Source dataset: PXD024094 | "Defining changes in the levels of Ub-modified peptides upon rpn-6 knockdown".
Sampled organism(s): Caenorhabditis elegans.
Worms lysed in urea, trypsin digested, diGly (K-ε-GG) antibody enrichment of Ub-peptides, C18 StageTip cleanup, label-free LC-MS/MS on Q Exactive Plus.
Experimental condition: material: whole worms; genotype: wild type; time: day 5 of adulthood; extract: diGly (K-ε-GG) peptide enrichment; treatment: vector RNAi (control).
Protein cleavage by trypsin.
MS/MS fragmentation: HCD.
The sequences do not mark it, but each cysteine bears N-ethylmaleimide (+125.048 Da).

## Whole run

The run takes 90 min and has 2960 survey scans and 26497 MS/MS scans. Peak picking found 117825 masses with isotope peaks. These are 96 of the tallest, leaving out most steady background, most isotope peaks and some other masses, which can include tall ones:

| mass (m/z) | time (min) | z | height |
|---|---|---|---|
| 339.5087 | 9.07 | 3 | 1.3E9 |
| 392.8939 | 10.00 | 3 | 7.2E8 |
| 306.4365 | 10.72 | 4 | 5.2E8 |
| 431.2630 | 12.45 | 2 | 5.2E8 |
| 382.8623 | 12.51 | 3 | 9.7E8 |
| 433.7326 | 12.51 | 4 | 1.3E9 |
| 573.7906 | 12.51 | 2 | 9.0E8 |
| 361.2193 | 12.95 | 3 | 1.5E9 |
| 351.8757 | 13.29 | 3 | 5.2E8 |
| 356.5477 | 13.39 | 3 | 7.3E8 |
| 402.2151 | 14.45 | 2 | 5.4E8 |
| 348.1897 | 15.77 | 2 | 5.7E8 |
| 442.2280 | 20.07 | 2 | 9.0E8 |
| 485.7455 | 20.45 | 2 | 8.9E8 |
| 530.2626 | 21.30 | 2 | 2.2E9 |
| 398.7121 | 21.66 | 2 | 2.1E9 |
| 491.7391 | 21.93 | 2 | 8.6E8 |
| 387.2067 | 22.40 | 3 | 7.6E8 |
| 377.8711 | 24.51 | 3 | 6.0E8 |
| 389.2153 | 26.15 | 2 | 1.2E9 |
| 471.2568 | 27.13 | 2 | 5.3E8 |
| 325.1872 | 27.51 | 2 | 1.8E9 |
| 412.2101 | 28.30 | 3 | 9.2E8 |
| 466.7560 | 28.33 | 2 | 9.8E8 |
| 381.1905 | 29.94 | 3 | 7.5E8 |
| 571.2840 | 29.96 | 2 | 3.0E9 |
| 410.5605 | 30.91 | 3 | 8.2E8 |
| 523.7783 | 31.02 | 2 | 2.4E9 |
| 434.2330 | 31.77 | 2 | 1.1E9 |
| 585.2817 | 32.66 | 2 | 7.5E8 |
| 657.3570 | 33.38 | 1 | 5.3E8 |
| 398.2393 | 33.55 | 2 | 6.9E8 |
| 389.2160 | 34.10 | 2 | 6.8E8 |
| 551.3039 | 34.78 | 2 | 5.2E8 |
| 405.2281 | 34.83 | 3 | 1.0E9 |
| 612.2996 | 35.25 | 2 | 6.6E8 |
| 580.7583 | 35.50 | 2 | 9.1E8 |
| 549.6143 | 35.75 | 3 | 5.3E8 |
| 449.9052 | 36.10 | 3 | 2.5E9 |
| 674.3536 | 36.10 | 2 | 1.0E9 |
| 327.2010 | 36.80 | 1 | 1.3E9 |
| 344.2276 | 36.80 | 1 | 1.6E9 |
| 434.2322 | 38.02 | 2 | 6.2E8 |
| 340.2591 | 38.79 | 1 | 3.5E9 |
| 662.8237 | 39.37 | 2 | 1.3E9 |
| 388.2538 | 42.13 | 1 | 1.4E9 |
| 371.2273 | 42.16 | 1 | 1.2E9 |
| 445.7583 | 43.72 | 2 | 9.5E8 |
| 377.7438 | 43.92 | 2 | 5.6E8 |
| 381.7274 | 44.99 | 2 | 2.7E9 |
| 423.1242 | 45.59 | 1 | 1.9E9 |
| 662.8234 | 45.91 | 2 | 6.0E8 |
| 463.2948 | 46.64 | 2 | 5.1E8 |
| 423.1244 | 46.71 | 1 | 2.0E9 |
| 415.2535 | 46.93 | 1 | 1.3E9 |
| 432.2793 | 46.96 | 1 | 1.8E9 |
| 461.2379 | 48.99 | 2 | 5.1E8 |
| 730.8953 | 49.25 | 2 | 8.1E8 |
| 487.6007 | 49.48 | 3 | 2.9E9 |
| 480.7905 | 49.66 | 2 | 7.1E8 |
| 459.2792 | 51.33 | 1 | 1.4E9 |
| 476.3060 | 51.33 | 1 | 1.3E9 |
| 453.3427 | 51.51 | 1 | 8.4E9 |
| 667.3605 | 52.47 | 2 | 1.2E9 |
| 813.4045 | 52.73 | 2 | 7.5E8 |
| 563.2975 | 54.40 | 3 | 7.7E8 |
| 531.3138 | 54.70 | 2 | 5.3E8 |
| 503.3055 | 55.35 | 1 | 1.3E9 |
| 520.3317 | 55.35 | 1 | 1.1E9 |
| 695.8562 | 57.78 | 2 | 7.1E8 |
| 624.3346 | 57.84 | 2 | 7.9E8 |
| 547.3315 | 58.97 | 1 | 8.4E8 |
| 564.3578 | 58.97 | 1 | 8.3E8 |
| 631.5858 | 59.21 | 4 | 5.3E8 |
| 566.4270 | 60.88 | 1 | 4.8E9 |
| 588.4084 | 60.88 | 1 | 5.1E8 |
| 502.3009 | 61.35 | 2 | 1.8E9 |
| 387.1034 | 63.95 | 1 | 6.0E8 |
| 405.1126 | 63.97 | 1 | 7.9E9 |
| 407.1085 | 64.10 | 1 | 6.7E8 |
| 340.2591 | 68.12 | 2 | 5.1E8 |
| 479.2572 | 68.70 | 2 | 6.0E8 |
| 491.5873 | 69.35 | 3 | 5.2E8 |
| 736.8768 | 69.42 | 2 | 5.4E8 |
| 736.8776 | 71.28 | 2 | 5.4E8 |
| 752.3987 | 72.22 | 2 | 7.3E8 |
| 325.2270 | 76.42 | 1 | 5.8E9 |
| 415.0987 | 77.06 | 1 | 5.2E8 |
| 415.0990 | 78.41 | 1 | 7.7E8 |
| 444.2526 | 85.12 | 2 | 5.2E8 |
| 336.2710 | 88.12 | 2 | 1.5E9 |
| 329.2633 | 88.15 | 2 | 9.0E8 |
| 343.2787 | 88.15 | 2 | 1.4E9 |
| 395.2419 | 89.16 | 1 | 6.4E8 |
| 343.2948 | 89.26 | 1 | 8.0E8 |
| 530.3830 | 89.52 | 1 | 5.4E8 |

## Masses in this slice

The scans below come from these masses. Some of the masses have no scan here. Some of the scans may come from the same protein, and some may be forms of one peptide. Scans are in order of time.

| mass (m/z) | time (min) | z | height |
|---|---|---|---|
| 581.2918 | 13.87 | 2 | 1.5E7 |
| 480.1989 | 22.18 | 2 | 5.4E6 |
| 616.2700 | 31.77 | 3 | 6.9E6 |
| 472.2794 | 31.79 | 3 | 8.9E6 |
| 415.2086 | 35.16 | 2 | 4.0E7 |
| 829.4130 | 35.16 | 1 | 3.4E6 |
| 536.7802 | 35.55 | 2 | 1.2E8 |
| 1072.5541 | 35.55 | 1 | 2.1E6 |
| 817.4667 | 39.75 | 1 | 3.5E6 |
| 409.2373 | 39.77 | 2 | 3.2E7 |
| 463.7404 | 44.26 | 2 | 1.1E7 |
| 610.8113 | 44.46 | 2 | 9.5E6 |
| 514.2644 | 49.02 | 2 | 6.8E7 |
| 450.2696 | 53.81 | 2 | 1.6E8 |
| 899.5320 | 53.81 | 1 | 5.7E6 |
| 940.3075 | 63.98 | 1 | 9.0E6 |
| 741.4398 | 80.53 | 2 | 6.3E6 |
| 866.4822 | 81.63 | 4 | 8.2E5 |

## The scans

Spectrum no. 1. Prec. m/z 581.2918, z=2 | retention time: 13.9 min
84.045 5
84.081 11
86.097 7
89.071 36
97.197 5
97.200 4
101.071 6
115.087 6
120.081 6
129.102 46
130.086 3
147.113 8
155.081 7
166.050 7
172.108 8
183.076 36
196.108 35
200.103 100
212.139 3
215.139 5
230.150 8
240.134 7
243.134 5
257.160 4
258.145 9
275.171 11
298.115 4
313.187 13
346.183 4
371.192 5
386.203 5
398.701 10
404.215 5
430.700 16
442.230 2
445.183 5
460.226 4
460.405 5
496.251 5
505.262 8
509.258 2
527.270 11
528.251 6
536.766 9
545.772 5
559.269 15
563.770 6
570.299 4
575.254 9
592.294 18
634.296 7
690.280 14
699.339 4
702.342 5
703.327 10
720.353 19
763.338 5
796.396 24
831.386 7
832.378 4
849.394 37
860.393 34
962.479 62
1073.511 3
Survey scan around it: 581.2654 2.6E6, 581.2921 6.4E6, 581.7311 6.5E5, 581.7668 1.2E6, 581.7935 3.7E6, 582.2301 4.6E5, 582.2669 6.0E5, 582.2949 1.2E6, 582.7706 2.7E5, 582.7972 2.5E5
Identified fragments:
| m/z | ion |
|---|---|
| 147.11 | y1 |
| 275.17 | y2 |
| 404.22 | y3 |
| 505.26 | y4 |
| 592.29 | y5 |
| 720.35 | y6 |
| 849.39 | y7 |
| 962.48 | y8 |
| 545.77 | y9++ |
| 200.10 | b2 |
| 313.19 | b3 |
| 442.23 | b4 |
| 129.10 | y1-H2O |
| 130.09 | y1-NH3 |
| 257.16 | y2-H2O |
| 258.15 | y2-NH3 |
| 386.20 | y3-H2O |
| 702.34 | y6-H2O |
| 703.33 | y6-NH3 |
| 831.39 | y7-H2O |
| 1073.51 | y9-NH3 |
| 536.77 | y9-H2O++ |
| 183.08 | b2-NH3 |
| 172.11 | a2 |
| 215.14 | int(LE-CO) |
| 243.13 | int(LE) |
| 371.19 | int(QLE) |
| 84.05 | Imm-E-H2O |
| 84.08 | Imm-K-NH3 |
| 86.10 | Imm-L/I |
| 101.07 | Imm-Q |
Possible peptides:
- AQLEQSTEQK	very strong, 99%
From: Vitellogenin-5 (vit-5, P06125) (or a close relative)

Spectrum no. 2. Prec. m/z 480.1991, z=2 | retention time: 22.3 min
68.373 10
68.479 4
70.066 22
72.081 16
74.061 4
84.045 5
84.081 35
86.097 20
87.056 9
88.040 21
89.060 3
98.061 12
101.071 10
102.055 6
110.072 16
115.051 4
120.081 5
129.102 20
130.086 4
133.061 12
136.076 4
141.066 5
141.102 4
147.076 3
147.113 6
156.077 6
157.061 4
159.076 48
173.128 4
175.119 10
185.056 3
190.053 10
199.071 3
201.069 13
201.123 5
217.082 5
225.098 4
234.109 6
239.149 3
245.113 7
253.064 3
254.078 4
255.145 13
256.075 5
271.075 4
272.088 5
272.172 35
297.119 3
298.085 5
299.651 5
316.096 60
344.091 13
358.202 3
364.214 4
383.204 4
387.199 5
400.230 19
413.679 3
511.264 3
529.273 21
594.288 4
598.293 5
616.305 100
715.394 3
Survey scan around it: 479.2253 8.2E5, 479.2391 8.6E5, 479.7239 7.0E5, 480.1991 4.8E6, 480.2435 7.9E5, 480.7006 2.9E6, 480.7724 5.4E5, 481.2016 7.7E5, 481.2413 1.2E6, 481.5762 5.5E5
Identified fragments:
| m/z | ion |
|---|---|
| 175.12 | y1 |
| 272.17 | y2 |
| 400.23 | y3 |
| 529.27 | y4 |
| 616.31 | y5 |
| 344.09 | b2 |
| 255.15 | y2-NH3 |
| 383.20 | y3-NH3 |
| 511.26 | y4-H2O |
| 598.29 | y5-H2O |
| 299.65 | y5-H2O++ |
| 413.68 | y6-H2O++ |
| 88.04 | a1 |
| 316.10 | a2 |
| 199.07 | int(SE-H2O) |
| 217.08 | int(SE) |
| 70.07 | Imm-P |
| 84.05 | Imm-E-H2O |
| 101.07 | Imm-Q |
| 102.06 | Imm-E |
Possible peptides:
- DCSEQPR	strong, 95%
From: Vitellogenin-5 (vit-5, P06125) (or a close relative)

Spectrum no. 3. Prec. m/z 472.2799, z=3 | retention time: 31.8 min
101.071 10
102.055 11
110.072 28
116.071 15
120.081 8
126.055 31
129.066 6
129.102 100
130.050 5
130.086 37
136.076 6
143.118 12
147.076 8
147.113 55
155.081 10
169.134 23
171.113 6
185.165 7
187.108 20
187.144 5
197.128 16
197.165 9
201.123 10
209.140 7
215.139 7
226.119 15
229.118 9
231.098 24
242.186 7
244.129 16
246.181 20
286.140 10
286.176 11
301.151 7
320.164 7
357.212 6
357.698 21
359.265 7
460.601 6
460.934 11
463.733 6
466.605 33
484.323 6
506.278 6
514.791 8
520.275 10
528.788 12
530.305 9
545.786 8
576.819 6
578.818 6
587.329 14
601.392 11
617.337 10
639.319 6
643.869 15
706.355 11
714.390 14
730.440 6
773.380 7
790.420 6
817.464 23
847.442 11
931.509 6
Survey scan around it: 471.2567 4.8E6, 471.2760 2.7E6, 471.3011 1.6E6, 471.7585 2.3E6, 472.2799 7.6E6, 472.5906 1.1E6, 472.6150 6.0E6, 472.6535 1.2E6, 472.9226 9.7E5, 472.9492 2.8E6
Identified fragments:
| m/z | ion |
|---|---|
| 147.11 | y1 |
| 246.18 | y2 |
| 359.27 | y3 |
| 601.39 | y5 |
| 730.44 | y6 |
| 817.46 | y7 |
| 931.51 | y8 |
| 530.31 | y9++ |
| 587.33 | y10++ |
| 643.87 | y11++ |
| 242.19 | b2 |
| 484.32 | b4 |
| 528.79 | b9++ |
| 129.10 | y1-H2O |
| 130.09 | y1-NH3 |
| 578.82 | y10-NH3++ |
| 463.73 | b8-NH3++ |
| 520.28 | b9-NH3++ |
| 576.82 | b10-NH3++ |
| 466.61 | parent-NH3+++ |
| 102.06 | Imm-E |
Possible peptides:
- KINKNSEELLVK	very strong, 99%
From: Vitellogenin-5 (vit-5, P06125) (or a close relative)

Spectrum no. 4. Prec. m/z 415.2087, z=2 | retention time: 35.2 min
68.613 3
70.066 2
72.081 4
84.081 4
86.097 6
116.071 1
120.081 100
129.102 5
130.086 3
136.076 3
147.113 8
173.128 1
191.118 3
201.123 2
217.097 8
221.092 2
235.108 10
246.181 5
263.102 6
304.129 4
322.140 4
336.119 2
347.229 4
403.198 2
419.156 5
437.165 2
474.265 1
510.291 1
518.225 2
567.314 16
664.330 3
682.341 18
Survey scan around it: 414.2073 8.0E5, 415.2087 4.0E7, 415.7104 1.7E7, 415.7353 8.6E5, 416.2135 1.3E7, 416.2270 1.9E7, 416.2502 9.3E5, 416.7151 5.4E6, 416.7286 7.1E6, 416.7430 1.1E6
Identified fragments:
| m/z | ion |
|---|---|
| 147.11 | y1 |
| 246.18 | y2 |
| 347.23 | y3 |
| 510.29 | y4 |
| 567.31 | y5 |
| 682.34 | y6 |
| 263.10 | b2 |
| 129.10 | y1-H2O |
| 130.09 | y1-NH3 |
| 664.33 | y6-H2O |
| 235.11 | a2 |
| 173.13 | int(TV-CO) |
| 201.12 | int(TV) |
| 221.09 | int(GY) |
| 304.13 | int(GYT-H2O) |
| 322.14 | int(GYT) |
| 336.12 | int(DGY) |
| 437.17 | int(DGYT) |
| 72.08 | Imm-V |
| 84.08 | Imm-K-NH3 |
| 120.08 | Imm-F |
| 136.08 | Imm-Y |
Possible peptides:
- FDGYTVK	strong, 95%
From: Vitellogenin-5 (vit-5, P06125) (or a close relative)

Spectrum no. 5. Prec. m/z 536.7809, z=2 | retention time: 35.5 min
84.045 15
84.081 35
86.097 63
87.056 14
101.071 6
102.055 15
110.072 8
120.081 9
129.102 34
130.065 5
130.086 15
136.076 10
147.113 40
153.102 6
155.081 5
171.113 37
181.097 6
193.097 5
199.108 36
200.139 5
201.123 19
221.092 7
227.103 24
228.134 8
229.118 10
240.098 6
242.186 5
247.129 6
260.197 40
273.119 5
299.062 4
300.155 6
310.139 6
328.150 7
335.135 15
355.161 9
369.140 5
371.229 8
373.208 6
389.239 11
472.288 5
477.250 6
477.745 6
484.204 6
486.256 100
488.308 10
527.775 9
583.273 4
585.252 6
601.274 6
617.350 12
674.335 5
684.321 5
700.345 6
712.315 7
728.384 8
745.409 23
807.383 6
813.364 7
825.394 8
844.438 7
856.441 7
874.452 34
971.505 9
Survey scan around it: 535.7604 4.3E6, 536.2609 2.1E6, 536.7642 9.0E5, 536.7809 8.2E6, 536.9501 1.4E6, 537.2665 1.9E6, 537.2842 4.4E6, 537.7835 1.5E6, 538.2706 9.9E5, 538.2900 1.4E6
Identified fragments:
| m/z | ion |
|---|---|
| 147.11 | y1 |
| 260.20 | y2 |
| 389.24 | y3 |
| 488.31 | y4 |
| 617.35 | y5 |
| 745.41 | y6 |
| 373.21 | y6++ |
| 874.45 | y7 |
| 971.51 | y8 |
| 486.26 | y8++ |
| 199.11 | b2 |
| 328.15 | b3 |
| 585.25 | b5 |
| 684.32 | b6 |
| 813.36 | b7 |
| 129.10 | y1-H2O |
| 130.09 | y1-NH3 |
| 242.19 | y2-H2O |
| 371.23 | y3-H2O |
| 728.38 | y6-NH3 |
| 856.44 | y7-H2O |
| 477.25 | y8-H2O++ |
| 477.75 | y8-NH3++ |
| 181.10 | b2-H2O |
| 310.14 | b3-H2O |
| 171.11 | a2 |
| 300.16 | a3 |
| 527.78 | parent-H2O++ |
| 201.12 | int(EV-CO) |
| 227.10 | int(PE) |
| 229.12 | int(EV) |
| 355.16 | int(PEQ) |
| 484.20 | int(PEQE) |
| 583.27 | int(PEQEV) |
| 712.32 | int(PEQEVE) |
| 84.05 | Imm-E-H2O |
| 84.08 | Imm-K-NH3 |
| 86.10 | Imm-L/I |
| 101.07 | Imm-Q |
| 102.06 | Imm-E |
Possible peptides:
- TPEQEVELK	very strong, 99%
From: Vitellogenin-5 (vit-5, P06125) (or a close relative)

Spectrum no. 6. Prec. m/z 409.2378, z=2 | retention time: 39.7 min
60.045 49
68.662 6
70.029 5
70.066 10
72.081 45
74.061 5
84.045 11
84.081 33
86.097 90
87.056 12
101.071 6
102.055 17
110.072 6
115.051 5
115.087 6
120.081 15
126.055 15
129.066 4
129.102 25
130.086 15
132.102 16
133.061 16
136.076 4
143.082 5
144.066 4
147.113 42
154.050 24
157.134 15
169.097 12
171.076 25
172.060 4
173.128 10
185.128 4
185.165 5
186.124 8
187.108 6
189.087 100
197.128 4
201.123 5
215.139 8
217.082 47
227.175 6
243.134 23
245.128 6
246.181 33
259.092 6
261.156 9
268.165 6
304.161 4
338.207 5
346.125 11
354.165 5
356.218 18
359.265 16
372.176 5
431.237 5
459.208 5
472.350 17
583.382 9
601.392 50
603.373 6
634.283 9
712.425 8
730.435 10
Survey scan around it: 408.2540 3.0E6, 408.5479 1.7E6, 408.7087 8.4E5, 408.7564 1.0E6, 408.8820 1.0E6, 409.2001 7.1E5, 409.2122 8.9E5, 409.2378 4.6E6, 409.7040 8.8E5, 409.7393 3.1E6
Compared with scan 3, the neutral mass is about 597.36 Da lighter. Shared peaks include scan 3's y1, y2, y3, y5 and y6.
Identified fragments:
| m/z | ion |
|---|---|
| 147.11 | y1 |
| 246.18 | y2 |
| 359.27 | y3 |
| 472.35 | y4 |
| 601.39 | y5 |
| 730.44 | y6 |
| 217.08 | b2 |
| 346.13 | b3 |
| 459.21 | b4 |
| 129.10 | y1-H2O |
| 130.09 | y1-NH3 |
| 583.38 | y5-H2O |
| 712.43 | y6-H2O |
| 60.05 | a1 |
| 189.09 | a2 |
| 215.14 | int(EL-CO) |
| 227.18 | int(LL) |
| 243.13 | int(EL) |
| 259.09 | int(EE) |
| 338.21 | int(ELL-H2O) |
| 354.17 | int(EEL-H2O) |
| 356.22 | int(ELL) |
| 372.18 | int(EEL) |
| 72.08 | Imm-V |
| 84.05 | Imm-E-H2O |
| 84.08 | Imm-K-NH3 |
| 86.10 | Imm-L/I |
| 102.06 | Imm-E |
Possible peptides:
- SEELLVK	very strong, 99%
From: Vitellogenin-5 (vit-5, P06125) (or a close relative)

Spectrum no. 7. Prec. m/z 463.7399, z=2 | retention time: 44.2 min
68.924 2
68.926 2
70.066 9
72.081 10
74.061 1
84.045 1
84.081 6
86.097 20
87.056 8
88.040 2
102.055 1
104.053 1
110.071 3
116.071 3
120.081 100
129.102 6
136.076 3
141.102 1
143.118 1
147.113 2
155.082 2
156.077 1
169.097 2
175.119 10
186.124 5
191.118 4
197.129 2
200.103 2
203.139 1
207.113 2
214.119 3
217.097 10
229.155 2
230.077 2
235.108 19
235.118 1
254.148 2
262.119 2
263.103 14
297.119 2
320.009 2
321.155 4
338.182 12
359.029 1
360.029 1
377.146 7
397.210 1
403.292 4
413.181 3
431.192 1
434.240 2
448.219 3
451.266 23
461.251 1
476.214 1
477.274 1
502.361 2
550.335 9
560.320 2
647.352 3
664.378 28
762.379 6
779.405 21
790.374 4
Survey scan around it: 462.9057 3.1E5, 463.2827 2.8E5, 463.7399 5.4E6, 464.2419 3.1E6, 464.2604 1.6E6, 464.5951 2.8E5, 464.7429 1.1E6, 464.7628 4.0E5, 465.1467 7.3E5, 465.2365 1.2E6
Identified fragments:
| m/z | ion |
|---|---|
| 175.12 | y1 |
| 338.18 | y2 |
| 451.27 | y3 |
| 550.34 | y4 |
| 664.38 | y5 |
| 779.41 | y6 |
| 263.10 | b2 |
| 377.15 | b3 |
| 476.21 | b4 |
| 321.16 | y2-NH3 |
| 434.24 | y3-NH3 |
| 647.35 | y5-NH3 |
| 762.38 | y6-NH3 |
| 235.11 | a2 |
| 448.22 | a4 |
| 186.12 | int(NV-CO) |
| 214.12 | int(NV) |
| 230.08 | int(DN) |
| 72.08 | Imm-V |
| 86.10 | Imm-L/I |
| 87.06 | Imm-N |
| 88.04 | Imm-D |
| 120.08 | Imm-F |
| 136.08 | Imm-Y |
Possible peptides:
- FDNVIYR	very strong, 99%
From: Vitellogenin-5 (vit-5, P06125) (or a close relative)

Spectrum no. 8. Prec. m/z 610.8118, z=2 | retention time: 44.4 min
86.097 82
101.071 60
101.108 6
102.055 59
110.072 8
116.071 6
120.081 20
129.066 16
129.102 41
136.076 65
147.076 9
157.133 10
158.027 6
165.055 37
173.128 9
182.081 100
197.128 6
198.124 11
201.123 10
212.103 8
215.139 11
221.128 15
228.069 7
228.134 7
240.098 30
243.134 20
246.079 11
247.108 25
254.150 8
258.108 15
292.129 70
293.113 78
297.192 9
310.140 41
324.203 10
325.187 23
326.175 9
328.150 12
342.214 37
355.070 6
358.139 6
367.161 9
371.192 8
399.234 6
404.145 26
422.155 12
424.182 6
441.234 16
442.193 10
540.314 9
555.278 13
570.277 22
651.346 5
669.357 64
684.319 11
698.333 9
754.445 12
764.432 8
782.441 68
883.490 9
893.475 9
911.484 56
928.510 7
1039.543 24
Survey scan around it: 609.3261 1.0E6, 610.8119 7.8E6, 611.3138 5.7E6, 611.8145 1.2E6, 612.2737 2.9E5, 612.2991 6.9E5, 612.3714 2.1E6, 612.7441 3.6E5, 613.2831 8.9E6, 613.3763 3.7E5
Identified fragments:
| m/z | ion |
|---|---|
| 182.08 | y1 |
| 310.14 | y2 |
| 342.21 | b3 |
| 540.31 | b5 |
| 669.36 | b6 |
| 782.44 | b7 |
| 911.48 | b8 |
| 1039.54 | b9 |
| 292.13 | y2-H2O |
| 293.11 | y2-NH3 |
| 422.16 | y3-NH3 |
| 324.20 | b3-H2O |
| 325.19 | b3-NH3 |
| 651.35 | b6-H2O |
| 326.18 | b6-H2O++ |
| 764.43 | b7-H2O |
| 893.48 | b8-H2O |
| 101.11 | a1 |
| 754.45 | a7 |
| 883.49 | a8 |
| 212.10 | int(NP) |
| 215.14 | int(EL-CO) |
| 240.10 | int(EQ-H2O) |
| 243.13 | int(EL) |
| 258.11 | int(EQ) |
| 328.15 | int(PTE) |
| 371.19 | int(LEQ) |
| 441.23 | int(PTEL) |
| 442.19 | int(NPTE) |
| 570.28 | int(PTELE) |
| 698.33 | int(PTELEQ) |
| 86.10 | Imm-L/I |
| 101.07 | Imm-Q |
| 102.06 | Imm-E |
| 136.08 | Imm-Y |
Possible peptides:
- KVNPTELEQY	very strong, 99%
From: Vitellogenin-5 (vit-5, P06125) (or a close relative)

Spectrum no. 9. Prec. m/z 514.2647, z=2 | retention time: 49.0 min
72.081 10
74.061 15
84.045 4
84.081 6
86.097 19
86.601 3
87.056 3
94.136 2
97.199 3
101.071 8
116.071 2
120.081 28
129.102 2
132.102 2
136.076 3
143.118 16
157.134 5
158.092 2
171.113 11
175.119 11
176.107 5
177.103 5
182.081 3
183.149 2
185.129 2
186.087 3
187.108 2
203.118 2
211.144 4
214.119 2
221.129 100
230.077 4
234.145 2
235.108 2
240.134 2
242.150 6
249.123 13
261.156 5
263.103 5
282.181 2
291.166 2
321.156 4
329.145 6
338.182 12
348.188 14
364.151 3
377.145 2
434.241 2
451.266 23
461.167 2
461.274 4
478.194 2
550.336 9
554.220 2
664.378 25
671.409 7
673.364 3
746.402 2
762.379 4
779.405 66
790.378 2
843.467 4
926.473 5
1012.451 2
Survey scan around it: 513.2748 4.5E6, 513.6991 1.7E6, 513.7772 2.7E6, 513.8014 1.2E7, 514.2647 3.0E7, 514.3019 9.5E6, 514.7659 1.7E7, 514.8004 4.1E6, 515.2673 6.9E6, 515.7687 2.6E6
Relative to scan 7, this peptide measures about 101.05 Da heavier. Shared peaks include that scan's y1, y2, y3, y4, y5 and y6. Shifted by that mass: scan 7's b2 to 364.15 (b3 here), b3 to 478.19 (b4 here).
Identified fragments:
| m/z | ion |
|---|---|
| 175.12 | y1 |
| 338.18 | y2 |
| 451.27 | y3 |
| 550.34 | y4 |
| 664.38 | y5 |
| 779.41 | y6 |
| 926.47 | y7 |
| 249.12 | b2 |
| 364.15 | b3 |
| 478.19 | b4 |
| 158.09 | y1-NH3 |
| 321.16 | y2-NH3 |
| 434.24 | y3-NH3 |
| 762.38 | y6-NH3 |
| 461.17 | b4-NH3 |
| 74.06 | a1 |
| 221.13 | a2 |
| 214.12 | int(NV) |
| 230.08 | int(DN) |
| 235.11 | int(FD-CO) |
| 263.10 | int(FD) |
| 329.15 | int(DNV) |
| 377.15 | int(FDN) |
| 72.08 | Imm-V |
| 86.10 | Imm-L/I |
| 87.06 | Imm-N |
| 120.08 | Imm-F |
| 136.08 | Imm-Y |
Possible peptides:
- TFDNVIYR	very strong, 99%
From: Vitellogenin-5 (vit-5, P06125) (or a close relative)

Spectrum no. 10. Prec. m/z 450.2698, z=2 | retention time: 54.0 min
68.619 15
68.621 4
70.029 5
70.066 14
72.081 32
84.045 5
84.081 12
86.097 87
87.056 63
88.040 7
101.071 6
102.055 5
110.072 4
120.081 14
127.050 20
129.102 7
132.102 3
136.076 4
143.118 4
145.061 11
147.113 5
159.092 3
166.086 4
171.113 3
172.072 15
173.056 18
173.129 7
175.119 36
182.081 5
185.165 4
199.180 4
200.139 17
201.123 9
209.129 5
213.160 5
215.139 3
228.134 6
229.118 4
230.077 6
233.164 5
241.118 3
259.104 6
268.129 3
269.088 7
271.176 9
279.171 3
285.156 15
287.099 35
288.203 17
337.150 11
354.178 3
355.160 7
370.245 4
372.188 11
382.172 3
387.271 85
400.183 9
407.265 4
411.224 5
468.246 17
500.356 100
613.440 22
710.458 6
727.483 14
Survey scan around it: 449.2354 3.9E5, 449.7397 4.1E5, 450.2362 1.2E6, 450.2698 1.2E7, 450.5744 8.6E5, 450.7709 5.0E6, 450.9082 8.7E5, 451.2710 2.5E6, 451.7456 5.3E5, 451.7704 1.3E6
Identified fragments:
| m/z | ion |
|---|---|
| 175.12 | y1 |
| 288.20 | y2 |
| 387.27 | y3 |
| 500.36 | y4 |
| 613.44 | y5 |
| 727.48 | y6 |
| 173.06 | b2 |
| 287.10 | b3 |
| 400.18 | b4 |
| 271.18 | y2-NH3 |
| 370.25 | y3-NH3 |
| 710.46 | y6-NH3 |
| 269.09 | b3-H2O |
| 382.17 | b4-H2O |
| 145.06 | a2 |
| 259.10 | a3 |
| 372.19 | a4 |
| 185.17 | int(IV-CO) |
| 200.14 | int(NL-CO) |
| 213.16 | int(IV) |
| 228.13 | int(NL) |
| 230.08 | int(DN) |
| 72.08 | Imm-V |
| 86.10 | Imm-L/I |
| 87.06 | Imm-N |
| 88.04 | Imm-D |
Possible peptides:
- GDNLIVIR	very strong, 99%
From: Vitellogenin-5 (vit-5, P06125) (or a close relative)

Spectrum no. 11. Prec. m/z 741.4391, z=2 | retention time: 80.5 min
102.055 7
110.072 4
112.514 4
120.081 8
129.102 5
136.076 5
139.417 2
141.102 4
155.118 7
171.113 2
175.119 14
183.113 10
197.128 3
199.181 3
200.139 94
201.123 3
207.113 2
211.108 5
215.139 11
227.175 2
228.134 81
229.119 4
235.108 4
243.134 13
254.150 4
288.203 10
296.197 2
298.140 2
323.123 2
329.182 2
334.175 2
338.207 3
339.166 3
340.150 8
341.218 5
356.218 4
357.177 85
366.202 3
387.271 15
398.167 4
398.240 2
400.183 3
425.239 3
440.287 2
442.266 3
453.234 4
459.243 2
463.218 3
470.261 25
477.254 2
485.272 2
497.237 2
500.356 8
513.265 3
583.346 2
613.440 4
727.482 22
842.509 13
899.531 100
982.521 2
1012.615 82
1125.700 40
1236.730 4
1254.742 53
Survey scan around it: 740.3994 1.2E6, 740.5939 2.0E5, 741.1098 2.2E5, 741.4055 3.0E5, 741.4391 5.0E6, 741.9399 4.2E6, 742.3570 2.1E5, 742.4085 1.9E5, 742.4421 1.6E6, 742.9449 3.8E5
Relative to scan 10, the neutral mass is about 582.34 Da heavier. Recurring here: scan 10's y1, y2, y3, y4, y5 and y6. Moved by the same mass: that scan's b4 to 982.52 (b9 here).
Identified fragments:
| m/z | ion |
|---|---|
| 175.12 | y1 |
| 288.20 | y2 |
| 387.27 | y3 |
| 500.36 | y4 |
| 613.44 | y5 |
| 727.48 | y6 |
| 842.51 | y7 |
| 899.53 | y8 |
| 1012.62 | y9 |
| 1125.70 | y10 |
| 1254.74 | y11 |
| 228.13 | b2 |
| 357.18 | b3 |
| 470.26 | b4 |
| 583.35 | b5 |
| 982.52 | b9 |
| 1236.73 | y11-H2O |
| 211.11 | b2-NH3 |
| 339.17 | b3-H2O |
| 340.15 | b3-NH3 |
| 453.23 | b4-NH3 |
| 200.14 | a2 |
| 329.18 | a3 |
| 442.27 | a4 |
| 171.11 | int(LG) |
| 199.18 | int(IL-CO) |
| 215.14 | int(IE-CO) |
| 227.18 | int(IL) |
| 243.13 | int(IE) |
| 338.21 | int(IEI-H2O) |
| 341.22 | int(NLI) |
| 356.22 | int(IEI) |
| 400.18 | int(LGDN) |
| 440.29 | int(NLIV) |
| 102.06 | Imm-E |
Possible peptides:
- NIEILGDNLIVIR	very strong, 99%
From: Vitellogenin-5 (vit-5, P06125) (or a close relative)

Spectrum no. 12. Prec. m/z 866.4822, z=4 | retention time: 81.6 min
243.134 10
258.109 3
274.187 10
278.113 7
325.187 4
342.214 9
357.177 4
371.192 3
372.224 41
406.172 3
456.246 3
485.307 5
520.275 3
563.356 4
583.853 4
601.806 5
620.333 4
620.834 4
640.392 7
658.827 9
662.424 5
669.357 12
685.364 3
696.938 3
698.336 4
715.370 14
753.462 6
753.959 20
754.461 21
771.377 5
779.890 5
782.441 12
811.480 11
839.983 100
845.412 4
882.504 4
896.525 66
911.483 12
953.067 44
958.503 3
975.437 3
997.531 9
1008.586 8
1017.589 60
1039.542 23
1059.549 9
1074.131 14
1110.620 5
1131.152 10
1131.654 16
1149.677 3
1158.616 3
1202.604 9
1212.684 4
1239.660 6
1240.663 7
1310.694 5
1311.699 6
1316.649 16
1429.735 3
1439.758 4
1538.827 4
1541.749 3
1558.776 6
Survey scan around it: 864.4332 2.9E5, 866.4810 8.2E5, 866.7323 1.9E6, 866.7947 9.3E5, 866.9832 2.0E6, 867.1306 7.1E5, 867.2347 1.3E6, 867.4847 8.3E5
Relative to scan 8, the neutral mass is about 2242.29 Da heavier. Shared peaks include that scan's b3, b6, b7, b8 and b9.
Identified fragments:
| m/z | ion |
|---|---|
| 274.19 | y2 |
| 685.36 | y6 |
| 583.85 | y10++ |
| 640.39 | y11++ |
| 696.94 | y12++ |
| 753.96 | y13++ |
| 811.48 | y14++ |
| 839.98 | y15++ |
| 896.53 | y16++ |
| 953.07 | y17++ |
| 1017.59 | y18++ |
| 1074.13 | y19++ |
| 1131.15 | y20++ |
| 1212.68 | y21++ |
| 342.21 | b3 |
| 669.36 | b6 |
| 782.44 | b7 |
| 911.48 | b8 |
| 456.25 | b8++ |
| 1039.54 | b9 |
| 520.28 | b9++ |
| 1202.60 | b10 |
| 601.81 | b10++ |
| 1316.65 | b11 |
| 658.83 | b11++ |
| 1429.74 | b12 |
| 715.37 | b12++ |
| 1558.78 | b13 |
| 779.89 | b13++ |
| 1149.68 | y10-NH3 |
| 1008.59 | y18-H2O++ |
| 325.19 | b3-NH3 |
| 1541.75 | b13-NH3 |
| 771.38 | b13-NH3++ |
| 243.13 | int(EL) |
| 258.11 | int(EQ) |
| 278.11 | int(YN) |
| 357.18 | int(NIE) |
| 371.19 | int(LEQ) |
| 406.17 | int(QYN) |
| 698.34 | int(PTELEQ) |
| 754.46 | y13++ isotope |
| 1131.65 | y20++ isotope |
Possible peptides:
- KVNPTELEQYNIEILGDNLIVIRLPQGEVR	very strong, 99%
From: Vitellogenin-5 (vit-5, P06125)

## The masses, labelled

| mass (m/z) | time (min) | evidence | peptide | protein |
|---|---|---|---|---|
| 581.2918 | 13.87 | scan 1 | AQLEQSTEQK | vit-5 (or a close relative) |
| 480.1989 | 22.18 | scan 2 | DCSEQPR | vit-5 (or a close relative) |
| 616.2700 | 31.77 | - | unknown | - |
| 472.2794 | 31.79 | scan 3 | KINKNSEELLVK | vit-5 (or a close relative) |
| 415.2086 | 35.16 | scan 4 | FDGYTVK | vit-5 (or a close relative) |
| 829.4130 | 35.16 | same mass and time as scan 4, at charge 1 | FDGYTVK | vit-5 (or a close relative) |
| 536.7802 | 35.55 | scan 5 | TPEQEVELK | vit-5 (or a close relative) |
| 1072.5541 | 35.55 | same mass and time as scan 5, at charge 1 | TPEQEVELK | vit-5 (or a close relative) |
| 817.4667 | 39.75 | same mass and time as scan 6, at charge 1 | SEELLVK | vit-5 (or a close relative) |
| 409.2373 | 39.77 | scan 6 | SEELLVK | vit-5 (or a close relative) |
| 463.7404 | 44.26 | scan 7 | FDNVIYR | vit-5 (or a close relative) |
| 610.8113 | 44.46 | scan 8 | KVNPTELEQY | vit-5 (or a close relative) |
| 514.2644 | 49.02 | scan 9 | TFDNVIYR | vit-5 (or a close relative) |
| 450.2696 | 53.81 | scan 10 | GDNLIVIR | vit-5 (or a close relative) |
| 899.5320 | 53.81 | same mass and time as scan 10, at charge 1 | GDNLIVIR | vit-5 (or a close relative) |
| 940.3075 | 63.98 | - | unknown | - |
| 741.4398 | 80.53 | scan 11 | NIEILGDNLIVIR | vit-5 (or a close relative) |
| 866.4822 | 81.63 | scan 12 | KVNPTELEQYNIEILGDNLIVIRLPQGEVR | vit-5 |

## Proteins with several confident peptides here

- Scans 1, 2, 3, 4, 5, 6, 7, 8, 9, 10, 11 and 12: 12 peptides of Vitellogenin-5 (vit-5, P06125). These scans cover residues 1171-1180, 1271-1279, 1317-1324, 1337-1343, 1350-1361 and 1386-1422 of its 1603 residues. 11 of the peptides could also come from a close relative.